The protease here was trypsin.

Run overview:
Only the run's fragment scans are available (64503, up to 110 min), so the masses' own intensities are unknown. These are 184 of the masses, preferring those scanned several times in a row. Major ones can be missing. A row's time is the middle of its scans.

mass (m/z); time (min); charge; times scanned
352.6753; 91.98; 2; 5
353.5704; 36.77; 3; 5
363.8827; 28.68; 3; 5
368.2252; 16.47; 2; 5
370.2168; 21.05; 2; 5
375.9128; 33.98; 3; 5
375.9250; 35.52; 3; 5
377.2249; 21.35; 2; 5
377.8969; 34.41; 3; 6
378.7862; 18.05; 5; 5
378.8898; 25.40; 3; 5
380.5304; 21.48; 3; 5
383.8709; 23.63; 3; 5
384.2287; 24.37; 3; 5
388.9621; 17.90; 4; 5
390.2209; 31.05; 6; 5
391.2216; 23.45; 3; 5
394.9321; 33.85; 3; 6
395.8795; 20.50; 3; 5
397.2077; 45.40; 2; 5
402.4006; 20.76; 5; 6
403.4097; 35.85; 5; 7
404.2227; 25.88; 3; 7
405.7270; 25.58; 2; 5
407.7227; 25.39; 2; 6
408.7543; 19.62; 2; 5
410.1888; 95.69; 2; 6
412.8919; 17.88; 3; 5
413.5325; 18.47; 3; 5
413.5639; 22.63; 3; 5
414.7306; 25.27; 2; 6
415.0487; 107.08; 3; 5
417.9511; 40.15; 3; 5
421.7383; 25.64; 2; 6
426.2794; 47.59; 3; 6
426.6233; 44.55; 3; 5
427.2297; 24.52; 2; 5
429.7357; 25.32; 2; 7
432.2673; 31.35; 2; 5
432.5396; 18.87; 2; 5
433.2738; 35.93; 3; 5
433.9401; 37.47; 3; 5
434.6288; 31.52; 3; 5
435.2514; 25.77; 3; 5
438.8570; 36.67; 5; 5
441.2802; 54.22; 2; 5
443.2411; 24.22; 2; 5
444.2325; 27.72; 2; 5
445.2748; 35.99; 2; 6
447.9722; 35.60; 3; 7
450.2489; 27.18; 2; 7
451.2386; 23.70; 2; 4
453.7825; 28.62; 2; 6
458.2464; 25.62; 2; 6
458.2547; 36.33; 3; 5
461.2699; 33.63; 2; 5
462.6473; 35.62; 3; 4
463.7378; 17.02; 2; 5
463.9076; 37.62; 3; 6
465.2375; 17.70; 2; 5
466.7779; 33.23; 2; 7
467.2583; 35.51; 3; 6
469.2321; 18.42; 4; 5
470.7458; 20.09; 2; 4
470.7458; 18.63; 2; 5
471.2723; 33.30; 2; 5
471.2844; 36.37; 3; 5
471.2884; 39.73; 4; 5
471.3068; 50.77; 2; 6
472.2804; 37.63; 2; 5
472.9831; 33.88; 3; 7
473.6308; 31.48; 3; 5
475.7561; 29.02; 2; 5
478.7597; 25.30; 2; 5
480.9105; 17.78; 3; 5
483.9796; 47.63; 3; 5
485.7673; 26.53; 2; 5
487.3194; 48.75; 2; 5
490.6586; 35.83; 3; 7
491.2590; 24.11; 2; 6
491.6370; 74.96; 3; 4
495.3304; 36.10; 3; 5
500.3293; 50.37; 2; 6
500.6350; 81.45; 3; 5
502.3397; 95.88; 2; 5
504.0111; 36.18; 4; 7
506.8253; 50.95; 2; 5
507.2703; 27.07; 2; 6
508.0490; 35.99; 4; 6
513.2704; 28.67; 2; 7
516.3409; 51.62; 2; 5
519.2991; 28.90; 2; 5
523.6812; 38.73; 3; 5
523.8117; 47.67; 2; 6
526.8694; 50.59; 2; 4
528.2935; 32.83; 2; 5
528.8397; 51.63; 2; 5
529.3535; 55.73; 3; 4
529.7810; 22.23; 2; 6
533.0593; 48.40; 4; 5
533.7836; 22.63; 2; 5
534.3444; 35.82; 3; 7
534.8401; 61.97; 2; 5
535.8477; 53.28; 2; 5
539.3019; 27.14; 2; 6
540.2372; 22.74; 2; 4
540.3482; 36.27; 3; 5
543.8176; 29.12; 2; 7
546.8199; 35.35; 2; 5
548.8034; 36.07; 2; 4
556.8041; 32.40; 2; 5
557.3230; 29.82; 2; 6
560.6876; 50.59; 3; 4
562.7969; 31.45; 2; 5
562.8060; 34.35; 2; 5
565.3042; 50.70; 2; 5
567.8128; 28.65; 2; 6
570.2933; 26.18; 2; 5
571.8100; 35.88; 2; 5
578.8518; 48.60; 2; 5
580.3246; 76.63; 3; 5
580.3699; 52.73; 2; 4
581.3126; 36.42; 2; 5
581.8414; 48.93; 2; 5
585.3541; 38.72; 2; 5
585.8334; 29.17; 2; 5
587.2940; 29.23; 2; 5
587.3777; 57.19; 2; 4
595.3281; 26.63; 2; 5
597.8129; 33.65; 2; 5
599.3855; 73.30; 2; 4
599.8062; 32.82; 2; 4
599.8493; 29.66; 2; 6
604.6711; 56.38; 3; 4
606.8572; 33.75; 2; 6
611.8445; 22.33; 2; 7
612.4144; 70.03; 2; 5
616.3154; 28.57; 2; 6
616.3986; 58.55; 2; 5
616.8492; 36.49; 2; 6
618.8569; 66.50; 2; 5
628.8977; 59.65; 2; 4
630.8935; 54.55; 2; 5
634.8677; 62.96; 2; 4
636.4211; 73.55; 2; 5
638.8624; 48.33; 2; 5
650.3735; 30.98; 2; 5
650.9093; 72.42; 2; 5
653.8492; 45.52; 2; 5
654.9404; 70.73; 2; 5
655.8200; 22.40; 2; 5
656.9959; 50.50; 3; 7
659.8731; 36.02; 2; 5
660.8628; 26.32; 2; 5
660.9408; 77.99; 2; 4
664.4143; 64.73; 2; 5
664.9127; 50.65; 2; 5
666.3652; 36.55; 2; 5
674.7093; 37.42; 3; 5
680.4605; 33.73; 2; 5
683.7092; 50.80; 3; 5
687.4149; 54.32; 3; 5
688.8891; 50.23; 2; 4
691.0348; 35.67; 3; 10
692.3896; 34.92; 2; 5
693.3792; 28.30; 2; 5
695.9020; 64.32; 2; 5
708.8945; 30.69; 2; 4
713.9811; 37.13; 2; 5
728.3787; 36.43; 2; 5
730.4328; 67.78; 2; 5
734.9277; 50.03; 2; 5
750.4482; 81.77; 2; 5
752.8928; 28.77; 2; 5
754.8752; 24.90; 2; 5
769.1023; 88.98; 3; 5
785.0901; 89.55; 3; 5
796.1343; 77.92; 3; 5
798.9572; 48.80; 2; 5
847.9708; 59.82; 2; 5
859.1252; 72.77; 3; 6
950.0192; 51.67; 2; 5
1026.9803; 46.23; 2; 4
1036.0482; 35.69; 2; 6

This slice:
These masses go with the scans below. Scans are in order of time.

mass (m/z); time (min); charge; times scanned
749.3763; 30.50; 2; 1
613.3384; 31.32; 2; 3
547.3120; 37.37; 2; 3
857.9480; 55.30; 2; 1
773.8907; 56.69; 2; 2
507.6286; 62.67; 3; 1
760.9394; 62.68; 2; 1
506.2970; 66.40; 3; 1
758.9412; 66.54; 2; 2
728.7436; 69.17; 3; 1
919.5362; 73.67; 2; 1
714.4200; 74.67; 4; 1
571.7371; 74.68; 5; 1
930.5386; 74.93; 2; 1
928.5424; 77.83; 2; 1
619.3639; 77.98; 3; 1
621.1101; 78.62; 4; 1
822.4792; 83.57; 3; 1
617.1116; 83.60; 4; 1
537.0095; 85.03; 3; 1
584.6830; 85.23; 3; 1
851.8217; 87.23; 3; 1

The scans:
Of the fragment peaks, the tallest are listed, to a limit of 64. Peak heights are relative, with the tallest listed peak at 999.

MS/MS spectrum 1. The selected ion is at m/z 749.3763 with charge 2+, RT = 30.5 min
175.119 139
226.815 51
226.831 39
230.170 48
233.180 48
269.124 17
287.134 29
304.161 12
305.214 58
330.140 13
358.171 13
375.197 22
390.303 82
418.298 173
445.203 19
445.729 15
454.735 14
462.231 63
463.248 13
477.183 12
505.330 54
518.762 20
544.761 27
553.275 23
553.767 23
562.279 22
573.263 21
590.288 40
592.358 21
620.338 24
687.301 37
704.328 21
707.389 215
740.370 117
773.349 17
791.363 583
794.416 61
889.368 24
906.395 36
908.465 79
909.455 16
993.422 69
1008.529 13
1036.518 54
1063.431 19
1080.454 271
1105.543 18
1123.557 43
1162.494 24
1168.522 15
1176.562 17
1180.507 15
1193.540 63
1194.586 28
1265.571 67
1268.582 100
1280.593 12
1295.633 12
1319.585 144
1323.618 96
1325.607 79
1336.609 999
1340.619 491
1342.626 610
Match: (+304.21)-LSSDSNQSAER
Match confidence: 99%
Matched peaks:
y1 175.119
y2 304.161
y3 375.197
y4 462.231
y5 590.288
y6 704.328
y7 791.363
y8 906.395
y9 993.422
y10 1080.454
b1 418.298
b2 505.330
b3 592.358
b4 707.389
b5 794.416
b6 908.465
b7 1036.518
b8 1123.557
b9 1194.586
y2-NH3 287.134
y3-NH3 358.171
y4-NH3 445.203
y5-NH3 573.263
y6-NH3 687.301
y7-H2O 773.349
y8-NH3 889.368
y10-NH3 1063.431
b8-H2O 1105.543
a1 390.303
a7 1008.529
parent-H2O++ 740.370
SNQ internal 330.140
intact tag 305.214

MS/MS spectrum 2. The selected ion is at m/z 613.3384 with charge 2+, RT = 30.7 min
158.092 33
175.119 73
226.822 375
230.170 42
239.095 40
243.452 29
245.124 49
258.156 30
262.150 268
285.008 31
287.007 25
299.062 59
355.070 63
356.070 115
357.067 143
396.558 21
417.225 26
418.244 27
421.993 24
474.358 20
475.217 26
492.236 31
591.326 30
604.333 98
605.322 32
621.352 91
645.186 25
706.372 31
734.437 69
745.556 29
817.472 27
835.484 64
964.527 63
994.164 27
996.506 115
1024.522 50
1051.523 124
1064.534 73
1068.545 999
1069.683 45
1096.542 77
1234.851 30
Match: (+304.21)-SQTITQ(+0.98)SR
Match confidence: 99%
Matched peaks:
y1 175.119
y2 262.150
y4 492.236
y5 605.322
y6 706.372
b3 621.352
b4 734.437
b5 835.484
b6 964.527
y1-NH3 158.092
y2-NH3 245.124
y4-NH3 475.217
b5-H2O 817.472
parent-H2O++ 604.333

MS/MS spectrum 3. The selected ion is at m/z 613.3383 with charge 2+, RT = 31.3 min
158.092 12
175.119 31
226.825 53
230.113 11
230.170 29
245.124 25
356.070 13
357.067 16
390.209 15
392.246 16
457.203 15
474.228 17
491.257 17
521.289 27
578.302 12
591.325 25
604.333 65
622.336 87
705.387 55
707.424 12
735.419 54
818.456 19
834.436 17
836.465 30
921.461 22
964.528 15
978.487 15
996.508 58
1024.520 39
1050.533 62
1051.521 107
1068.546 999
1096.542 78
Match: (+304.21)-SQ(+0.98)TITQSR
Match confidence: 99%
Matched peaks:
y1 175.119
y3 390.209
y4 491.257
y6 705.387
y7 834.436
b1 392.246
b2 521.289
b3 622.336
b4 735.419
b5 836.465
b6 964.528
y1-NH3 158.092
y2-NH3 245.124
y4-NH3 474.228
b5-H2O 818.456
a4 707.424

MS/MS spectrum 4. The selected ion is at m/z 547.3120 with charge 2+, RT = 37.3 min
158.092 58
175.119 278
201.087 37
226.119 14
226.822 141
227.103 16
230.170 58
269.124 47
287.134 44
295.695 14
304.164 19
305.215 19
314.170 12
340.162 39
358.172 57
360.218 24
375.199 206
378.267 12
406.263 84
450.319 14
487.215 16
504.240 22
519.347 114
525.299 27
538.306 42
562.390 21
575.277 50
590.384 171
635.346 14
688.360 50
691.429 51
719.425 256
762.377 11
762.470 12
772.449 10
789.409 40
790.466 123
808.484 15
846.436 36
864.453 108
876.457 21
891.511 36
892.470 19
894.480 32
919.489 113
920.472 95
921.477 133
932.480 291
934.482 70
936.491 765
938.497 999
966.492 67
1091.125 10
Match: (+304.21)-TLAEAER
Match confidence: 99%
Matched peaks:
y1 175.119
y2 304.164
y3 375.199
y4 504.240
y5 575.277
y6 688.360
b1 406.263
b2 519.347
b3 590.384
b4 719.425
b5 790.466
y1-NH3 158.092
y2-NH3 287.134
y3-NH3 358.172
y4-NH3 487.215
b5-H2O 772.449
a1 378.267
a3 562.390
a4 691.429
a5 762.470
parent-H2O++ 538.306
LAE internal 314.170
intact tag 305.215

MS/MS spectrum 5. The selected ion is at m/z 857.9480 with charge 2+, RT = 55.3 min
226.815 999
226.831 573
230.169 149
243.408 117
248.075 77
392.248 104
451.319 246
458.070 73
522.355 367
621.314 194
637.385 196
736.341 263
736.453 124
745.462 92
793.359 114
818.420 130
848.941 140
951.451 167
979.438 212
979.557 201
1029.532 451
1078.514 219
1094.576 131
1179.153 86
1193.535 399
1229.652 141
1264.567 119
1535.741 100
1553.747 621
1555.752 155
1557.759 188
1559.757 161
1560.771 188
Match: (+304.21)-SNDDGWVDAK(+304.21)
Match confidence: 99%
Matched peaks:
y1 451.319
y2 522.355
y3 637.385
y4 736.453
y6 979.557
y7 1094.576
b1 392.248
b3 621.314
b4 736.341
b5 793.359
b6 979.438
b7 1078.514
b8 1193.535
b9 1264.567
a6 951.451
parent-H2O++ 848.941

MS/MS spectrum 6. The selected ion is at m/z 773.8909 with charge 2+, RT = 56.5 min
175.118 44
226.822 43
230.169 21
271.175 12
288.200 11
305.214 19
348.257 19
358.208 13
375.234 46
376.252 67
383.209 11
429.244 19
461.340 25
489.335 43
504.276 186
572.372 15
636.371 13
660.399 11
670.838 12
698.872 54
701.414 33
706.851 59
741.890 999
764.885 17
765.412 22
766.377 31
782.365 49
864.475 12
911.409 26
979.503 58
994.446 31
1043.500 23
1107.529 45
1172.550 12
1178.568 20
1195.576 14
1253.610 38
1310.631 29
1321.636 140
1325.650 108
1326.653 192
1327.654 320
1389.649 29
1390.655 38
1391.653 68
Match: (+304.21)-ALM(+15.99)EYDESLR
Match confidence: 99%
Matched peaks:
y1 175.118
y2 288.200
y3 375.234
y4 504.276
y6 782.365
y7 911.409
b1 376.252
b2 489.335
b3 636.371
b4 765.412
b6 1043.500
b7 1172.550
y2-NH3 271.175
y3-NH3 358.208
y8-CH4SO 994.446
y9-CH4SO 1107.529
b3-CH4SO 572.372
b4-CH4SO 701.414
b5-CH4SO 864.475
b6-CH4SO 979.503
b8-CH4SO 1195.576
a1 348.257
a2 461.340
parent-CH4SO++ 741.890
parent-H2O++ 764.885
intact tag 305.214

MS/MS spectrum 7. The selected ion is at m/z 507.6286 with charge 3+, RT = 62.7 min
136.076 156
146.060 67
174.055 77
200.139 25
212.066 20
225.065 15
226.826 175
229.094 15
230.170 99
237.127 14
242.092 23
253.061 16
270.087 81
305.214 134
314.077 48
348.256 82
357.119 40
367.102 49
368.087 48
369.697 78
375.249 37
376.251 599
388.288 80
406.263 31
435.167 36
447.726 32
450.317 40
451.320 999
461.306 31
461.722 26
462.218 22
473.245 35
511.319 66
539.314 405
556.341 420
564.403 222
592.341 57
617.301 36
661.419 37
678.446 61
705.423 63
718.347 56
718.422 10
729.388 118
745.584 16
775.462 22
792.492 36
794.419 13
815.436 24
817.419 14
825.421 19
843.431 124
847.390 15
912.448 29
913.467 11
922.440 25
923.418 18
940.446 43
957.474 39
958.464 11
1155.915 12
Match: (+304.21)-AYW(+3.99)NNLK(+304.21)
Match confidence: 90%
Matched peaks:
y1 451.320
y2 564.403
y3 678.446
y4 792.492
b1 376.251
b2 539.314
b3 729.388
b4 843.431
b5 957.474
y3-NH3 661.419
y4-NH3 775.462
b4-H2O 825.421
b5-NH3 940.446
a1 348.256
a2 511.319
a4 815.436
NN internal 229.094
Imm-Y 136.076
intact tag 305.214

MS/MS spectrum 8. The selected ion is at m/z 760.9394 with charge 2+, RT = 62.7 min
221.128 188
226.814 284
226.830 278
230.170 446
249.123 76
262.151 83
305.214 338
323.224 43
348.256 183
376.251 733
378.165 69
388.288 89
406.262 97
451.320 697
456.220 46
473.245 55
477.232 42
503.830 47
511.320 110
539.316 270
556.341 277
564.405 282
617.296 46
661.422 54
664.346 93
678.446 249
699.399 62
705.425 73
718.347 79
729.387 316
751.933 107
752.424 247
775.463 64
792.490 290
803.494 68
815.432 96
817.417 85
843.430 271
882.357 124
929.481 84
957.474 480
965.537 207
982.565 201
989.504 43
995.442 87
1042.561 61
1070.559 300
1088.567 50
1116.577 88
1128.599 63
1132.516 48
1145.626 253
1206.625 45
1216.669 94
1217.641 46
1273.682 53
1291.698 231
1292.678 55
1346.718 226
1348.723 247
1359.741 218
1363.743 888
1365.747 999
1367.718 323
The same neutral mass as scan 7, in a different charge state and at about the same time. Recurring here: that scan's b2, b3, b4, b5, y1, y2, y3 and y4.
Match: (+304.21)-AYW(+3.99)NNLK(+304.21)
Match confidence: 90%
Matched peaks:
y1 451.320
y2 564.405
y3 678.446
y4 792.490
y5 982.565
y6 1145.626
b1 376.251
b2 539.316
b3 729.387
b4 843.430
b5 957.474
b6 1070.559
y3-NH3 661.422
y4-NH3 775.463
y5-NH3 965.537
y6-NH3 1128.599
a1 348.256
a2 511.320
a4 815.432
a5 929.481
a6 1042.561
parent-H2O++ 751.933
parent-NH3++ 752.424
intact tag 305.214

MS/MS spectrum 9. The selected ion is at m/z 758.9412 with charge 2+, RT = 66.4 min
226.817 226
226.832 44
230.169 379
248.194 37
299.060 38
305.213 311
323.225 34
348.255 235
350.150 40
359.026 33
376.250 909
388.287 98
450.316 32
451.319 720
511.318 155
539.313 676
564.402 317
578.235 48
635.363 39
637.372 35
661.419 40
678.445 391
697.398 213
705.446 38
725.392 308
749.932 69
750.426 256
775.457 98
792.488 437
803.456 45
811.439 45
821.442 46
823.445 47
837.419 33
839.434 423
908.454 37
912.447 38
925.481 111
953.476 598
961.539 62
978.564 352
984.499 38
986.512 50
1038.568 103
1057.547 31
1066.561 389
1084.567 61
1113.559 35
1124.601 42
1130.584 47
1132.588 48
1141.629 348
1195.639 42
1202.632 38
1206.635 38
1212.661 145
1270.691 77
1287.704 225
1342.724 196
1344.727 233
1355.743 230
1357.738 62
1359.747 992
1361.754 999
Compared with scan 7, this peptide measures about 4.00 Da lighter. Shared peaks include that scan's b1, b2, y1, y2, y3 and y4. Shifted by that mass: scan 7's b3 to 725.392, b4 to 839.434, b5 to 953.476.
Match: (+304.21)-AYWNNLK(+304.21)
Match confidence: 99%
Matched peaks:
y1 451.319
y2 564.402
y3 678.445
y4 792.488
y5 978.564
y6 1141.629
b1 376.250
b2 539.313
b3 725.392
b4 839.434
b5 953.476
b6 1066.561
y3-NH3 661.419
y4-NH3 775.457
y5-NH3 961.539
y6-NH3 1124.601
a1 348.255
a2 511.318
a3 697.398
a4 811.439
a5 925.481
a6 1038.568
parent-H2O++ 749.932
parent-NH3++ 750.426
YW internal 350.150
YWNN internal 578.235
intact tag 305.213

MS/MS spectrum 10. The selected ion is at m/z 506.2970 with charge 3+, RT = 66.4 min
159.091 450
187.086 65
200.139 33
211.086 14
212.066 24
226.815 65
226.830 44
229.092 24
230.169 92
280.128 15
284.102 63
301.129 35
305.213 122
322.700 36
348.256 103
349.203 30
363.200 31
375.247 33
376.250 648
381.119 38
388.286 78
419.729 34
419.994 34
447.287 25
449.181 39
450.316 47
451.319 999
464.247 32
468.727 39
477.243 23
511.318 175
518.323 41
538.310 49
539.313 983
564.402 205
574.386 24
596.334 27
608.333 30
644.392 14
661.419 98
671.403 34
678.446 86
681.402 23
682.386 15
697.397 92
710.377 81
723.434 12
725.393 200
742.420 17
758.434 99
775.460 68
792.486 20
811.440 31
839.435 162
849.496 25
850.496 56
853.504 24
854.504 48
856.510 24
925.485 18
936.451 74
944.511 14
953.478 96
Same neutral mass as scan 9, in a different charge state and at about the same time. The peaks in common include scan 9's b2, b3, b4, b5, y1, y2, y3 and y4.
Match: (+304.21)-AYWNNLK(+304.21)
Match confidence: 99%
Matched peaks:
y1 451.319
y2 564.402
y3 678.446
y4 792.486
b1 376.250
b2 539.313
b3 725.393
b4 839.435
b5 953.478
y3-NH3 661.419
y4-NH3 775.460
b5-NH3 936.451
a1 348.256
a2 511.318
a3 697.397
a4 811.440
a5 925.485
NN internal 229.092
WN internal 301.129
Imm-W 159.091
intact tag 305.213

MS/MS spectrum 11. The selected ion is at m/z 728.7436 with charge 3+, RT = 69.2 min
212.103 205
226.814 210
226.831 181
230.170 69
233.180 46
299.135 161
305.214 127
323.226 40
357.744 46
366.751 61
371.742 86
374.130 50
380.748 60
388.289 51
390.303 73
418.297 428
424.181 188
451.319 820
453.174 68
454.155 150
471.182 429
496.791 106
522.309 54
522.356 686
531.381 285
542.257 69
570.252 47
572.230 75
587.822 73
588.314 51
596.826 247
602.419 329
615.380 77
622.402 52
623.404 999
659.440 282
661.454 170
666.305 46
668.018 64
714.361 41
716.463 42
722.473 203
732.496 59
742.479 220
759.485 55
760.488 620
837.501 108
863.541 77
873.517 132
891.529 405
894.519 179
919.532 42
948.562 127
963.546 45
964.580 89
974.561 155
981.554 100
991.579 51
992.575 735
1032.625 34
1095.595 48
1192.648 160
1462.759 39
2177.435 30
Match: (+304.21)-ILAGTMTPNSGDVTAK(+304.21)
Match confidence: 99%
Matched peaks:
y1 451.319
y2 522.356
y3 623.404
y4 722.473
y5 837.501
y6 894.519
y7 981.554
y8 1095.595
y9 1192.648
y9++ 596.826
b1 418.297
b2 531.381
b3 602.419
b4 659.440
b5 760.488
b6 891.529
b7 992.575
b12 1462.759
y7-H2O 963.546
y9-H2O++ 587.822
y9-NH3++ 588.314
b5-H2O 742.479
b6-H2O 873.517
b7-H2O 974.561
a1 390.303
a5 732.496
a7 964.580
PN internal 212.103
PNS internal 299.135
NSGD internal 374.130
PNSGD internal 471.182
PNSGDV internal 570.252
intact tag 305.214

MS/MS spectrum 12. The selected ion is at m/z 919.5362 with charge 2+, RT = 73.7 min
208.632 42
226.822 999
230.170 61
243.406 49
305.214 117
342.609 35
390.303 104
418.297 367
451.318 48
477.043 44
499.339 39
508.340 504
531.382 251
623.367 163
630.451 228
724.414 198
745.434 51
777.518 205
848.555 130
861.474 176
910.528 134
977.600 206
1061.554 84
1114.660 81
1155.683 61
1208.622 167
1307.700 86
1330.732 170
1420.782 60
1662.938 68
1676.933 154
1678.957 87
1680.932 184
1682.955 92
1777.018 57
Match: (+304.21)-ILVFAEHTN(+0.98)GK(+304.21)
Match confidence: 99%
Matched peaks:
y1 451.318
y2 508.340
y3 623.367
y4 724.414
y5 861.474
y7 1061.554
y8 1208.622
y9 1307.700
y10 1420.782
b1 418.297
b2 531.382
b3 630.451
b4 777.518
b5 848.555
b6 977.600
b7 1114.660
b9 1330.732
a1 390.303
parent-H2O++ 910.528
intact tag 305.214

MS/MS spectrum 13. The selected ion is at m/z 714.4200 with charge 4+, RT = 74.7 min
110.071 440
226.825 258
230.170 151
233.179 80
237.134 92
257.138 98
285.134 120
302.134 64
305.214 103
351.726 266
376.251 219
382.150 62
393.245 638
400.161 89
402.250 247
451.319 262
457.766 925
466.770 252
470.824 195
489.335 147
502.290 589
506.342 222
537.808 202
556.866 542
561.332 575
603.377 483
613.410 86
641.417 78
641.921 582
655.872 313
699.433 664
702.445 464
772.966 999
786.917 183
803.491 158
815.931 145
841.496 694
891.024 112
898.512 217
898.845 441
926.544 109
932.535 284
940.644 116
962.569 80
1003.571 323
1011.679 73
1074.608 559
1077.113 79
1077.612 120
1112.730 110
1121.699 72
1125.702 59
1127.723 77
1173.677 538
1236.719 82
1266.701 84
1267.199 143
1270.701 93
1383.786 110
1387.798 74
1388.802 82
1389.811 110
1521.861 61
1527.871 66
Match: (+304.21)-ALNVTEAAVHFDGITAGK(+304.21)K(+304.21)
Match confidence: 99%
Matched peaks:
y1 451.319
y3 940.644
y3++ 470.824
y4 1011.679
y4++ 506.342
y5 1112.730
y5++ 556.866
y6++ 613.410
y7++ 641.921
y8++ 699.433
y9++ 772.966
y10++ 841.496
y10+++ 561.332
y11++ 891.024
y12++ 926.544
y15++ 1077.113
b1 376.251
b2 489.335
b3 603.377
b4 702.445
b5 803.491
b6 932.535
b7 1003.571
b8 1074.608
b9 1173.677
b10++ 655.872
b12++ 786.917
VH internal 237.134
HF-CO internal 257.138
HF internal 285.134
TEA internal 302.134
HFD internal 400.161
Imm-H 110.071
intact tag 305.214
y15++ isotope 1077.612

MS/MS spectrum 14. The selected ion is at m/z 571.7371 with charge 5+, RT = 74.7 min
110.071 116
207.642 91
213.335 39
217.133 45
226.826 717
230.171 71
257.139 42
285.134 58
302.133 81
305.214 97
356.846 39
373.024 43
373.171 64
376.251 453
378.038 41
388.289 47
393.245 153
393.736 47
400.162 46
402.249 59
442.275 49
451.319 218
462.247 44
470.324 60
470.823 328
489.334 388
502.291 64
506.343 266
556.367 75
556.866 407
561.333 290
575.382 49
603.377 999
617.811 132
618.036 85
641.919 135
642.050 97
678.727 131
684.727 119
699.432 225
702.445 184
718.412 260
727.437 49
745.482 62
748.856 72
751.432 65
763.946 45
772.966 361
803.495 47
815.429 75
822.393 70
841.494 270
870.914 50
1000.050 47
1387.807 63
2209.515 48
The same neutral mass as scan 13, at another charge and at about the same time. Shared peaks include scan 13's y3++, y4++, y5++, y7++, y8++, y9++, y10++ and y10+++.
Match: (+304.21)-ALNVTEAAVHFDGITAGK(+304.21)K(+304.21)
Match confidence: 99%
Matched peaks:
y1 451.319
y3++ 470.823
y4++ 506.343
y5++ 556.866
y7++ 641.919
y8++ 699.432
y9++ 772.966
y10++ 841.494
y10+++ 561.333
y12+++ 618.036
y14+++ 684.727
y15+++ 718.412
y16+++ 751.432
b1 376.251
b2 489.334
b3 603.377
b4 702.445
b5 803.495
b13++ 815.429
a3 575.382
HF-CO internal 257.139
HF internal 285.134
TEA internal 302.133
TEAA internal 373.171
HFD internal 400.162
Imm-H 110.071
intact tag 305.214

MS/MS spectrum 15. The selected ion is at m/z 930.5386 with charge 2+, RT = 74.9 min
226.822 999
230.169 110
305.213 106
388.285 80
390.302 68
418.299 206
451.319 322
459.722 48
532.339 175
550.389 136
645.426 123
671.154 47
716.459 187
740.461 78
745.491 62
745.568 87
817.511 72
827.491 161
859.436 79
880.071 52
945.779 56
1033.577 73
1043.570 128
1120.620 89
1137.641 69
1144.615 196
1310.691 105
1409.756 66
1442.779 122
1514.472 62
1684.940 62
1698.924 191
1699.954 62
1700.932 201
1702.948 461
Match: (+304.21)-LNLATSESW(+3.99)VK(+304.21)
Match confidence: 45%
Alternative assignments: (+304.21)-LNIATSESW(+3.99)VK(+304.21) [45%]
These differ only by I and L, which have the same mass.
Matched peaks (best match):
y1 451.319
y2 550.389
y3 740.461
y4 827.491
y6 1043.570
y7 1144.615
y10 1442.779
b1 418.299
b2 532.339
b3 645.426
b4 716.459
b5 817.511
b7 1033.577
b8 1120.620
b9 1310.691
b10 1409.756
a1 390.302
intact tag 305.213

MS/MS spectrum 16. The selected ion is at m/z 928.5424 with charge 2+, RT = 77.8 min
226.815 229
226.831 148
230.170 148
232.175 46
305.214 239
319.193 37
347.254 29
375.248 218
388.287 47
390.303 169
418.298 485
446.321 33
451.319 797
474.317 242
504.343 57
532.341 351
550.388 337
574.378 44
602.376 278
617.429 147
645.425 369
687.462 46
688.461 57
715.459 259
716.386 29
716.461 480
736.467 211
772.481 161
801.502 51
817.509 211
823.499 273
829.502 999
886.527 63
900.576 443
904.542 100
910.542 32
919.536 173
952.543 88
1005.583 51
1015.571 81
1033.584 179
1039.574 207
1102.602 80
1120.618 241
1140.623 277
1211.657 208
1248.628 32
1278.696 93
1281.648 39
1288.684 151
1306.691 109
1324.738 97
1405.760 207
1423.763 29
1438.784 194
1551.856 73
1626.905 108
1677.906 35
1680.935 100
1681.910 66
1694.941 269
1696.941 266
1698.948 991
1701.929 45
Match: (+304.21)-LNLATSESWVK(+304.21)
Match confidence: 50%
Alternative assignments: (+304.21)-LNIATSESWVK(+304.21) [50%]
These differ only by I and L, which have the same mass.
Matched peaks (best match):
y1 451.319
y2 550.388
y3 736.467
y4 823.499
y5 952.543
y6 1039.574
y7 1140.623
y8 1211.657
y9 1324.738
y10 1438.784
b1 418.298
b2 532.341
b3 645.425
b4 716.461
b5 817.509
b6 904.542
b7 1033.584
b8 1120.618
b9 1306.691
b10 1405.760
b6-H2O 886.527
b7-H2O 1015.571
b8-H2O 1102.602
b9-H2O 1288.684
a1 390.303
a2 504.343
a3 617.429
a7 1005.583
a9 1278.696
parent-H2O++ 919.536
intact tag 305.214

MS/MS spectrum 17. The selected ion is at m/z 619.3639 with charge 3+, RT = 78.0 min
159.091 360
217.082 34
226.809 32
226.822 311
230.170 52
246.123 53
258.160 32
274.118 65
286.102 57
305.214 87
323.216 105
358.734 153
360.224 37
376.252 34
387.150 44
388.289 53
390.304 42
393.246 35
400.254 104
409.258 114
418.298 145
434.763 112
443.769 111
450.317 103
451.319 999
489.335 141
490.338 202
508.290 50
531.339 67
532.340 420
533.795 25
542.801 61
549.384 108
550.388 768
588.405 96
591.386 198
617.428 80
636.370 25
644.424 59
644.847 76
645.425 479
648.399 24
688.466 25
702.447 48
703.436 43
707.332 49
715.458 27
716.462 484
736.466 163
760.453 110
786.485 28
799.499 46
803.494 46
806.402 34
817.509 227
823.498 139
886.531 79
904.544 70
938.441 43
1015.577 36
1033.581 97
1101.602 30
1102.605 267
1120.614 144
Match: (+304.21)-LNLATSESWVK(+304.21)
Match confidence: 50%
Alternative assignments: (+304.21)-LNIATSESWVK(+304.21) [50%]
These differ only by I and L, which have the same mass.
Matched peaks (best match):
y1 451.319
y2 550.388
y3 736.466
y4 823.498
b1 418.298
b2 532.340
b3 645.425
b4 716.462
b5 817.509
b6 904.544
b7 1033.581
b8 1120.614
y3-NH3++ 360.224
b5-H2O 799.499
b6-H2O 886.531
b7-H2O 1015.577
b8-H2O 1102.605
a1 390.304
a3 617.428
a4 688.466
SE internal 217.082
SW-CO internal 246.123
SW internal 274.118
Imm-W 159.091
intact tag 305.214
Looks chimeric with: (+304.21)-LGLNTLMVTTNTDR, 3+, precursor 618.34. Ions: b3 588.405, b4 702.447, y6 707.332, b5 803.494, y7 806.402

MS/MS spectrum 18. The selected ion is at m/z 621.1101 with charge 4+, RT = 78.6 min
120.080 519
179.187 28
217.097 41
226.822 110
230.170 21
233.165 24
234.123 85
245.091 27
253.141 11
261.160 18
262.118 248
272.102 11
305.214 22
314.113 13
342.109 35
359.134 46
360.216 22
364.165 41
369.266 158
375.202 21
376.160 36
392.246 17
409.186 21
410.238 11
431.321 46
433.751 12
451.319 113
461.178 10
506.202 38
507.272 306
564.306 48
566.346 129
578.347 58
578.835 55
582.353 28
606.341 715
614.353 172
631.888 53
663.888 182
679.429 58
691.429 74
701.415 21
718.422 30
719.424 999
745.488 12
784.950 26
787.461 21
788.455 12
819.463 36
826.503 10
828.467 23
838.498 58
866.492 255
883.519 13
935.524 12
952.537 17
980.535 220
Match: (+304.21)-K(+304.21)GM(+15.99)ASGAVIESFLDK(+304.21)
Match confidence: 99%
Matched peaks:
y1 451.319
y2 566.346
y3 679.429
y4 826.503
b1++ 369.266
b6++ 578.835
b7++ 614.353
b8++ 663.888
b10++ 784.950
b11++ 828.467
b11-H2O++ 819.463
Imm-F 120.080
intact tag 305.214

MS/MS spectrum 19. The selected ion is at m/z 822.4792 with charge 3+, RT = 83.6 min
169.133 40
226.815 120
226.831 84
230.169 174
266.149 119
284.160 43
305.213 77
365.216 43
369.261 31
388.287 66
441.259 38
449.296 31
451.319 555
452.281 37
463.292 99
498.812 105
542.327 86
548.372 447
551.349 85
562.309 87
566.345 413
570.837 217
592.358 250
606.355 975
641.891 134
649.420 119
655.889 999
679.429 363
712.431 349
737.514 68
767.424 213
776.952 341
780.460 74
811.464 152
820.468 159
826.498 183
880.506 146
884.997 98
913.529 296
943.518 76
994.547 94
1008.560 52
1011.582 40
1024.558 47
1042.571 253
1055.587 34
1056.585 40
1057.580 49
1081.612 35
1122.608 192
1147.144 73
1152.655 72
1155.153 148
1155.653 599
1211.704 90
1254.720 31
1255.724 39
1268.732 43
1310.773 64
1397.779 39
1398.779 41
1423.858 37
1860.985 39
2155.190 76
Relative to scan 18, the neutral mass is about 16.00 Da lighter. Shared peaks include that scan's b1++, y1, y2, y3 and y4. Moved by the same mass, divided by the ion's charge: that scan's b6++ to 570.837, b7++ to 606.355, b8++ to 655.889, b10++ to 776.952, b11++ to 820.468.
Match: (+304.21)-K(+304.21)GMASGAVIESFLDK(+304.21)
Match confidence: 99%
Matched peaks:
y1 451.319
y2 566.345
y3 679.429
y4 826.498
y5 913.529
y6 1042.571
y7 1155.653
y8 1254.720
b1 737.514
b1++ 369.261
b3++ 463.292
b4++ 498.812
b5++ 542.327
b6++ 570.837
b7 1211.704
b7++ 606.355
b8 1310.773
b8++ 655.889
b9 1423.858
b9++ 712.431
b10++ 776.952
b11++ 820.468
y6-H2O 1024.558
b11-H2O++ 811.464
b12-H2O++ 884.997
intact tag 305.213
y8 isotope 1255.724

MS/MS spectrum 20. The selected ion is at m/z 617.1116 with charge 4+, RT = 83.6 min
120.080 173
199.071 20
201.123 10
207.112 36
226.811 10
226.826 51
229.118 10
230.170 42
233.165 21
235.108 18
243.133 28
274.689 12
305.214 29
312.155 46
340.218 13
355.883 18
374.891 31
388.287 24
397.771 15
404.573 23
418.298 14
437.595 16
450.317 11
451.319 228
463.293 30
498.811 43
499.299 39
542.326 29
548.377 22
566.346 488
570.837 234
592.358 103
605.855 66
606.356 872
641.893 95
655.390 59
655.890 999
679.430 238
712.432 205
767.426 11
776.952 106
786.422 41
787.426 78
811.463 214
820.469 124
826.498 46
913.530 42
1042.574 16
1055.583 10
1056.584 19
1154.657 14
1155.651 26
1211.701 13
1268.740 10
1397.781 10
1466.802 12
Same neutral mass as scan 19, in a different charge state and at about the same time. Recurring here: that scan's b11++, y1, y2, y3, y4, y5, y6 and y7.
Match: (+304.21)-K(+304.21)GMASGAVIESFLDK(+304.21)
Match confidence: 99%
Matched peaks:
y1 451.319
y2 566.346
y3 679.430
y3++ 340.218
y4 826.498
y5 913.530
y6 1042.574
y7 1155.651
b2++ 397.771
b3++ 463.293
b4++ 498.811
b5++ 542.326
b6++ 570.837
b7 1211.701
b7++ 606.356
b8++ 655.890
b9++ 712.432
b10++ 776.952
b11++ 820.469
b11-H2O++ 811.463
LD-CO internal 201.123
SF-CO internal 207.112
LD internal 229.118
SF internal 235.108
IE internal 243.133
Imm-F 120.080
intact tag 305.214

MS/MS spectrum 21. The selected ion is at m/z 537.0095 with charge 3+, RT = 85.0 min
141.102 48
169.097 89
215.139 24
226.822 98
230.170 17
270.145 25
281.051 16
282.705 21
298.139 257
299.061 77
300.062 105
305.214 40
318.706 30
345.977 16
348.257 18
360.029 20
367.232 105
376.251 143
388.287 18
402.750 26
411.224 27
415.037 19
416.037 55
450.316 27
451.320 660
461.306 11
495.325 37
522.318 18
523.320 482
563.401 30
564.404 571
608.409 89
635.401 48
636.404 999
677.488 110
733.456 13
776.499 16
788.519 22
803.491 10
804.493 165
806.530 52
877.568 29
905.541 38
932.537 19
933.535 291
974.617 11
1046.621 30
Match: (+304.21)-LSDIAQLLK(+304.21)
Match confidence: 35%
Alternative assignments: (+304.21)-IRTQELIK(+304.21) [10%]; none of these [55%]
More than one peptide fits the precursor and some of the fragments.
Matched peaks (best match):
y1 451.320
y2 564.404
y2++ 282.705
y3 677.488
b6 932.537
y4-NH3 788.519
intact tag 305.214

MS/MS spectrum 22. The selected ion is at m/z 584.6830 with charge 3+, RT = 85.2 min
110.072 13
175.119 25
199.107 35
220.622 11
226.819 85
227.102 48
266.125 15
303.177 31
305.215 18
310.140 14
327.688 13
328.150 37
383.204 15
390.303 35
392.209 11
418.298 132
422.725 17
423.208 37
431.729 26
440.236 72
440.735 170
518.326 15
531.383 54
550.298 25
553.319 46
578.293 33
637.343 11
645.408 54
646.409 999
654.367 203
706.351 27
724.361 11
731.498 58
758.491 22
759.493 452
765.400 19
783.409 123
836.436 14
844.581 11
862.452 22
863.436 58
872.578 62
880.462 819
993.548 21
Match: (+304.21)-ILDIIPETLHQR
Match confidence: 99%
Matched peaks:
y1 175.119
y2 303.177
y3 440.236
y3++ 220.622
y4 553.319
y5 654.367
y5++ 327.688
y6 783.409
y6++ 392.209
y7 880.462
y7++ 440.735
y8 993.548
b1 418.298
b2 531.383
b3 646.409
b4 759.493
b5 872.578
y3-NH3 423.208
y5-NH3 637.343
y6-H2O 765.400
y6-H2O++ 383.204
y7-H2O 862.452
y7-NH3 863.436
y7-H2O++ 431.729
a1 390.303
a4 731.498
a5 844.581
PE-CO internal 199.107
PE internal 227.102
HQ internal 266.125
PET-H2O internal 310.140
PET internal 328.150
PETLH internal 578.293
PETLHQ internal 706.351
Imm-H 110.072
intact tag 305.215

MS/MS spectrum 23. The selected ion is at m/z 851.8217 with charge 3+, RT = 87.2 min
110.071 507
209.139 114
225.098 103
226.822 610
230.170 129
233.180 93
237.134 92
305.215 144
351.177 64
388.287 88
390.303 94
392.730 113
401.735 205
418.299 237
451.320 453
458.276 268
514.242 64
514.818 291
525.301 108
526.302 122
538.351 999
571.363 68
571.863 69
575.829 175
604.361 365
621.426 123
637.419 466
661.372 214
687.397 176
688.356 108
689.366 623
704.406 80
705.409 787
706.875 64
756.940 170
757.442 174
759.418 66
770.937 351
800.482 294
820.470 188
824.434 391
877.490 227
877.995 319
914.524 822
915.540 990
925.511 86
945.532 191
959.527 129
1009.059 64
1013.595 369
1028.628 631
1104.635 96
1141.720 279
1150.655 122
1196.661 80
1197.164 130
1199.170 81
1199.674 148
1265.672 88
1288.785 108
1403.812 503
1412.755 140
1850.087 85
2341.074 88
Match: (+304.21)-LGETPILIFDHVNYVSK(+304.21)
Match confidence: 99%
Matched peaks:
y1 451.320
y2 538.351
y3 637.419
y4 800.482
y5 914.524
y6 1013.595
y7 1150.655
y7++ 575.829
y8 1265.672
y9 1412.755
y9++ 706.875
b1 418.299
b3 604.361
b4 705.409
b6 915.540
b7 1028.628
b8 1141.720
b9 1288.785
b10 1403.812
b11++ 770.937
b12++ 820.470
b13++ 877.490
b4-H2O 687.397
a1 390.303
HV-CO internal 209.139
HV internal 237.134
HVN internal 351.177
HVNY internal 514.242
Imm-H 110.071
intact tag 305.215
b13++ isotope 877.995

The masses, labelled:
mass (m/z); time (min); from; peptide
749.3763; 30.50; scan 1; (+304.21)-LSSDSNQSAER
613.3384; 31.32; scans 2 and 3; (+304.21)-SQ(+0.98)TITQSR
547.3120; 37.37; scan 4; (+304.21)-TLAEAER
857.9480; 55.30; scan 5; (+304.21)-SNDDGWVDAK(+304.21)
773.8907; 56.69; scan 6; (+304.21)-ALM(+15.99)EYDESLR
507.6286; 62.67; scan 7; (+304.21)-AYW(+3.99)NNLK(+304.21)
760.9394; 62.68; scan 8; (+304.21)-AYW(+3.99)NNLK(+304.21)
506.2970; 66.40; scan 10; (+304.21)-AYWNNLK(+304.21)
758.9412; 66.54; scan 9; (+304.21)-AYWNNLK(+304.21)
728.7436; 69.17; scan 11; (+304.21)-ILAGTMTPNSGDVTAK(+304.21)
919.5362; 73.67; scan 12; (+304.21)-ILVFAEHTN(+0.98)GK(+304.21)
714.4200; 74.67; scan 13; (+304.21)-ALNVTEAAVHFDGITAGK(+304.21)K(+304.21)
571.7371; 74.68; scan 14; (+304.21)-ALNVTEAAVHFDGITAGK(+304.21)K(+304.21)
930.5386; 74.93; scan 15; (+304.21)-LNLATSESW(+3.99)VK(+304.21) (I or L uncertain)
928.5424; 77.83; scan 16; (+304.21)-LNLATSESWVK(+304.21) (I or L uncertain)
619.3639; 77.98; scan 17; (+304.21)-LNLATSESWVK(+304.21) (I or L uncertain)
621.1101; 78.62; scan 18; (+304.21)-K(+304.21)GM(+15.99)ASGAVIESFLDK(+304.21)
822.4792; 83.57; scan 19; (+304.21)-K(+304.21)GMASGAVIESFLDK(+304.21)
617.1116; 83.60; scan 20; (+304.21)-K(+304.21)GMASGAVIESFLDK(+304.21)
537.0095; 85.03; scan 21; (+304.21)-LSDIAQLLK(+304.21) (only a guess)
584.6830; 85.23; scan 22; (+304.21)-ILDIIPETLHQR
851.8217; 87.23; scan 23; (+304.21)-LGETPILIFDHVNYVSK(+304.21)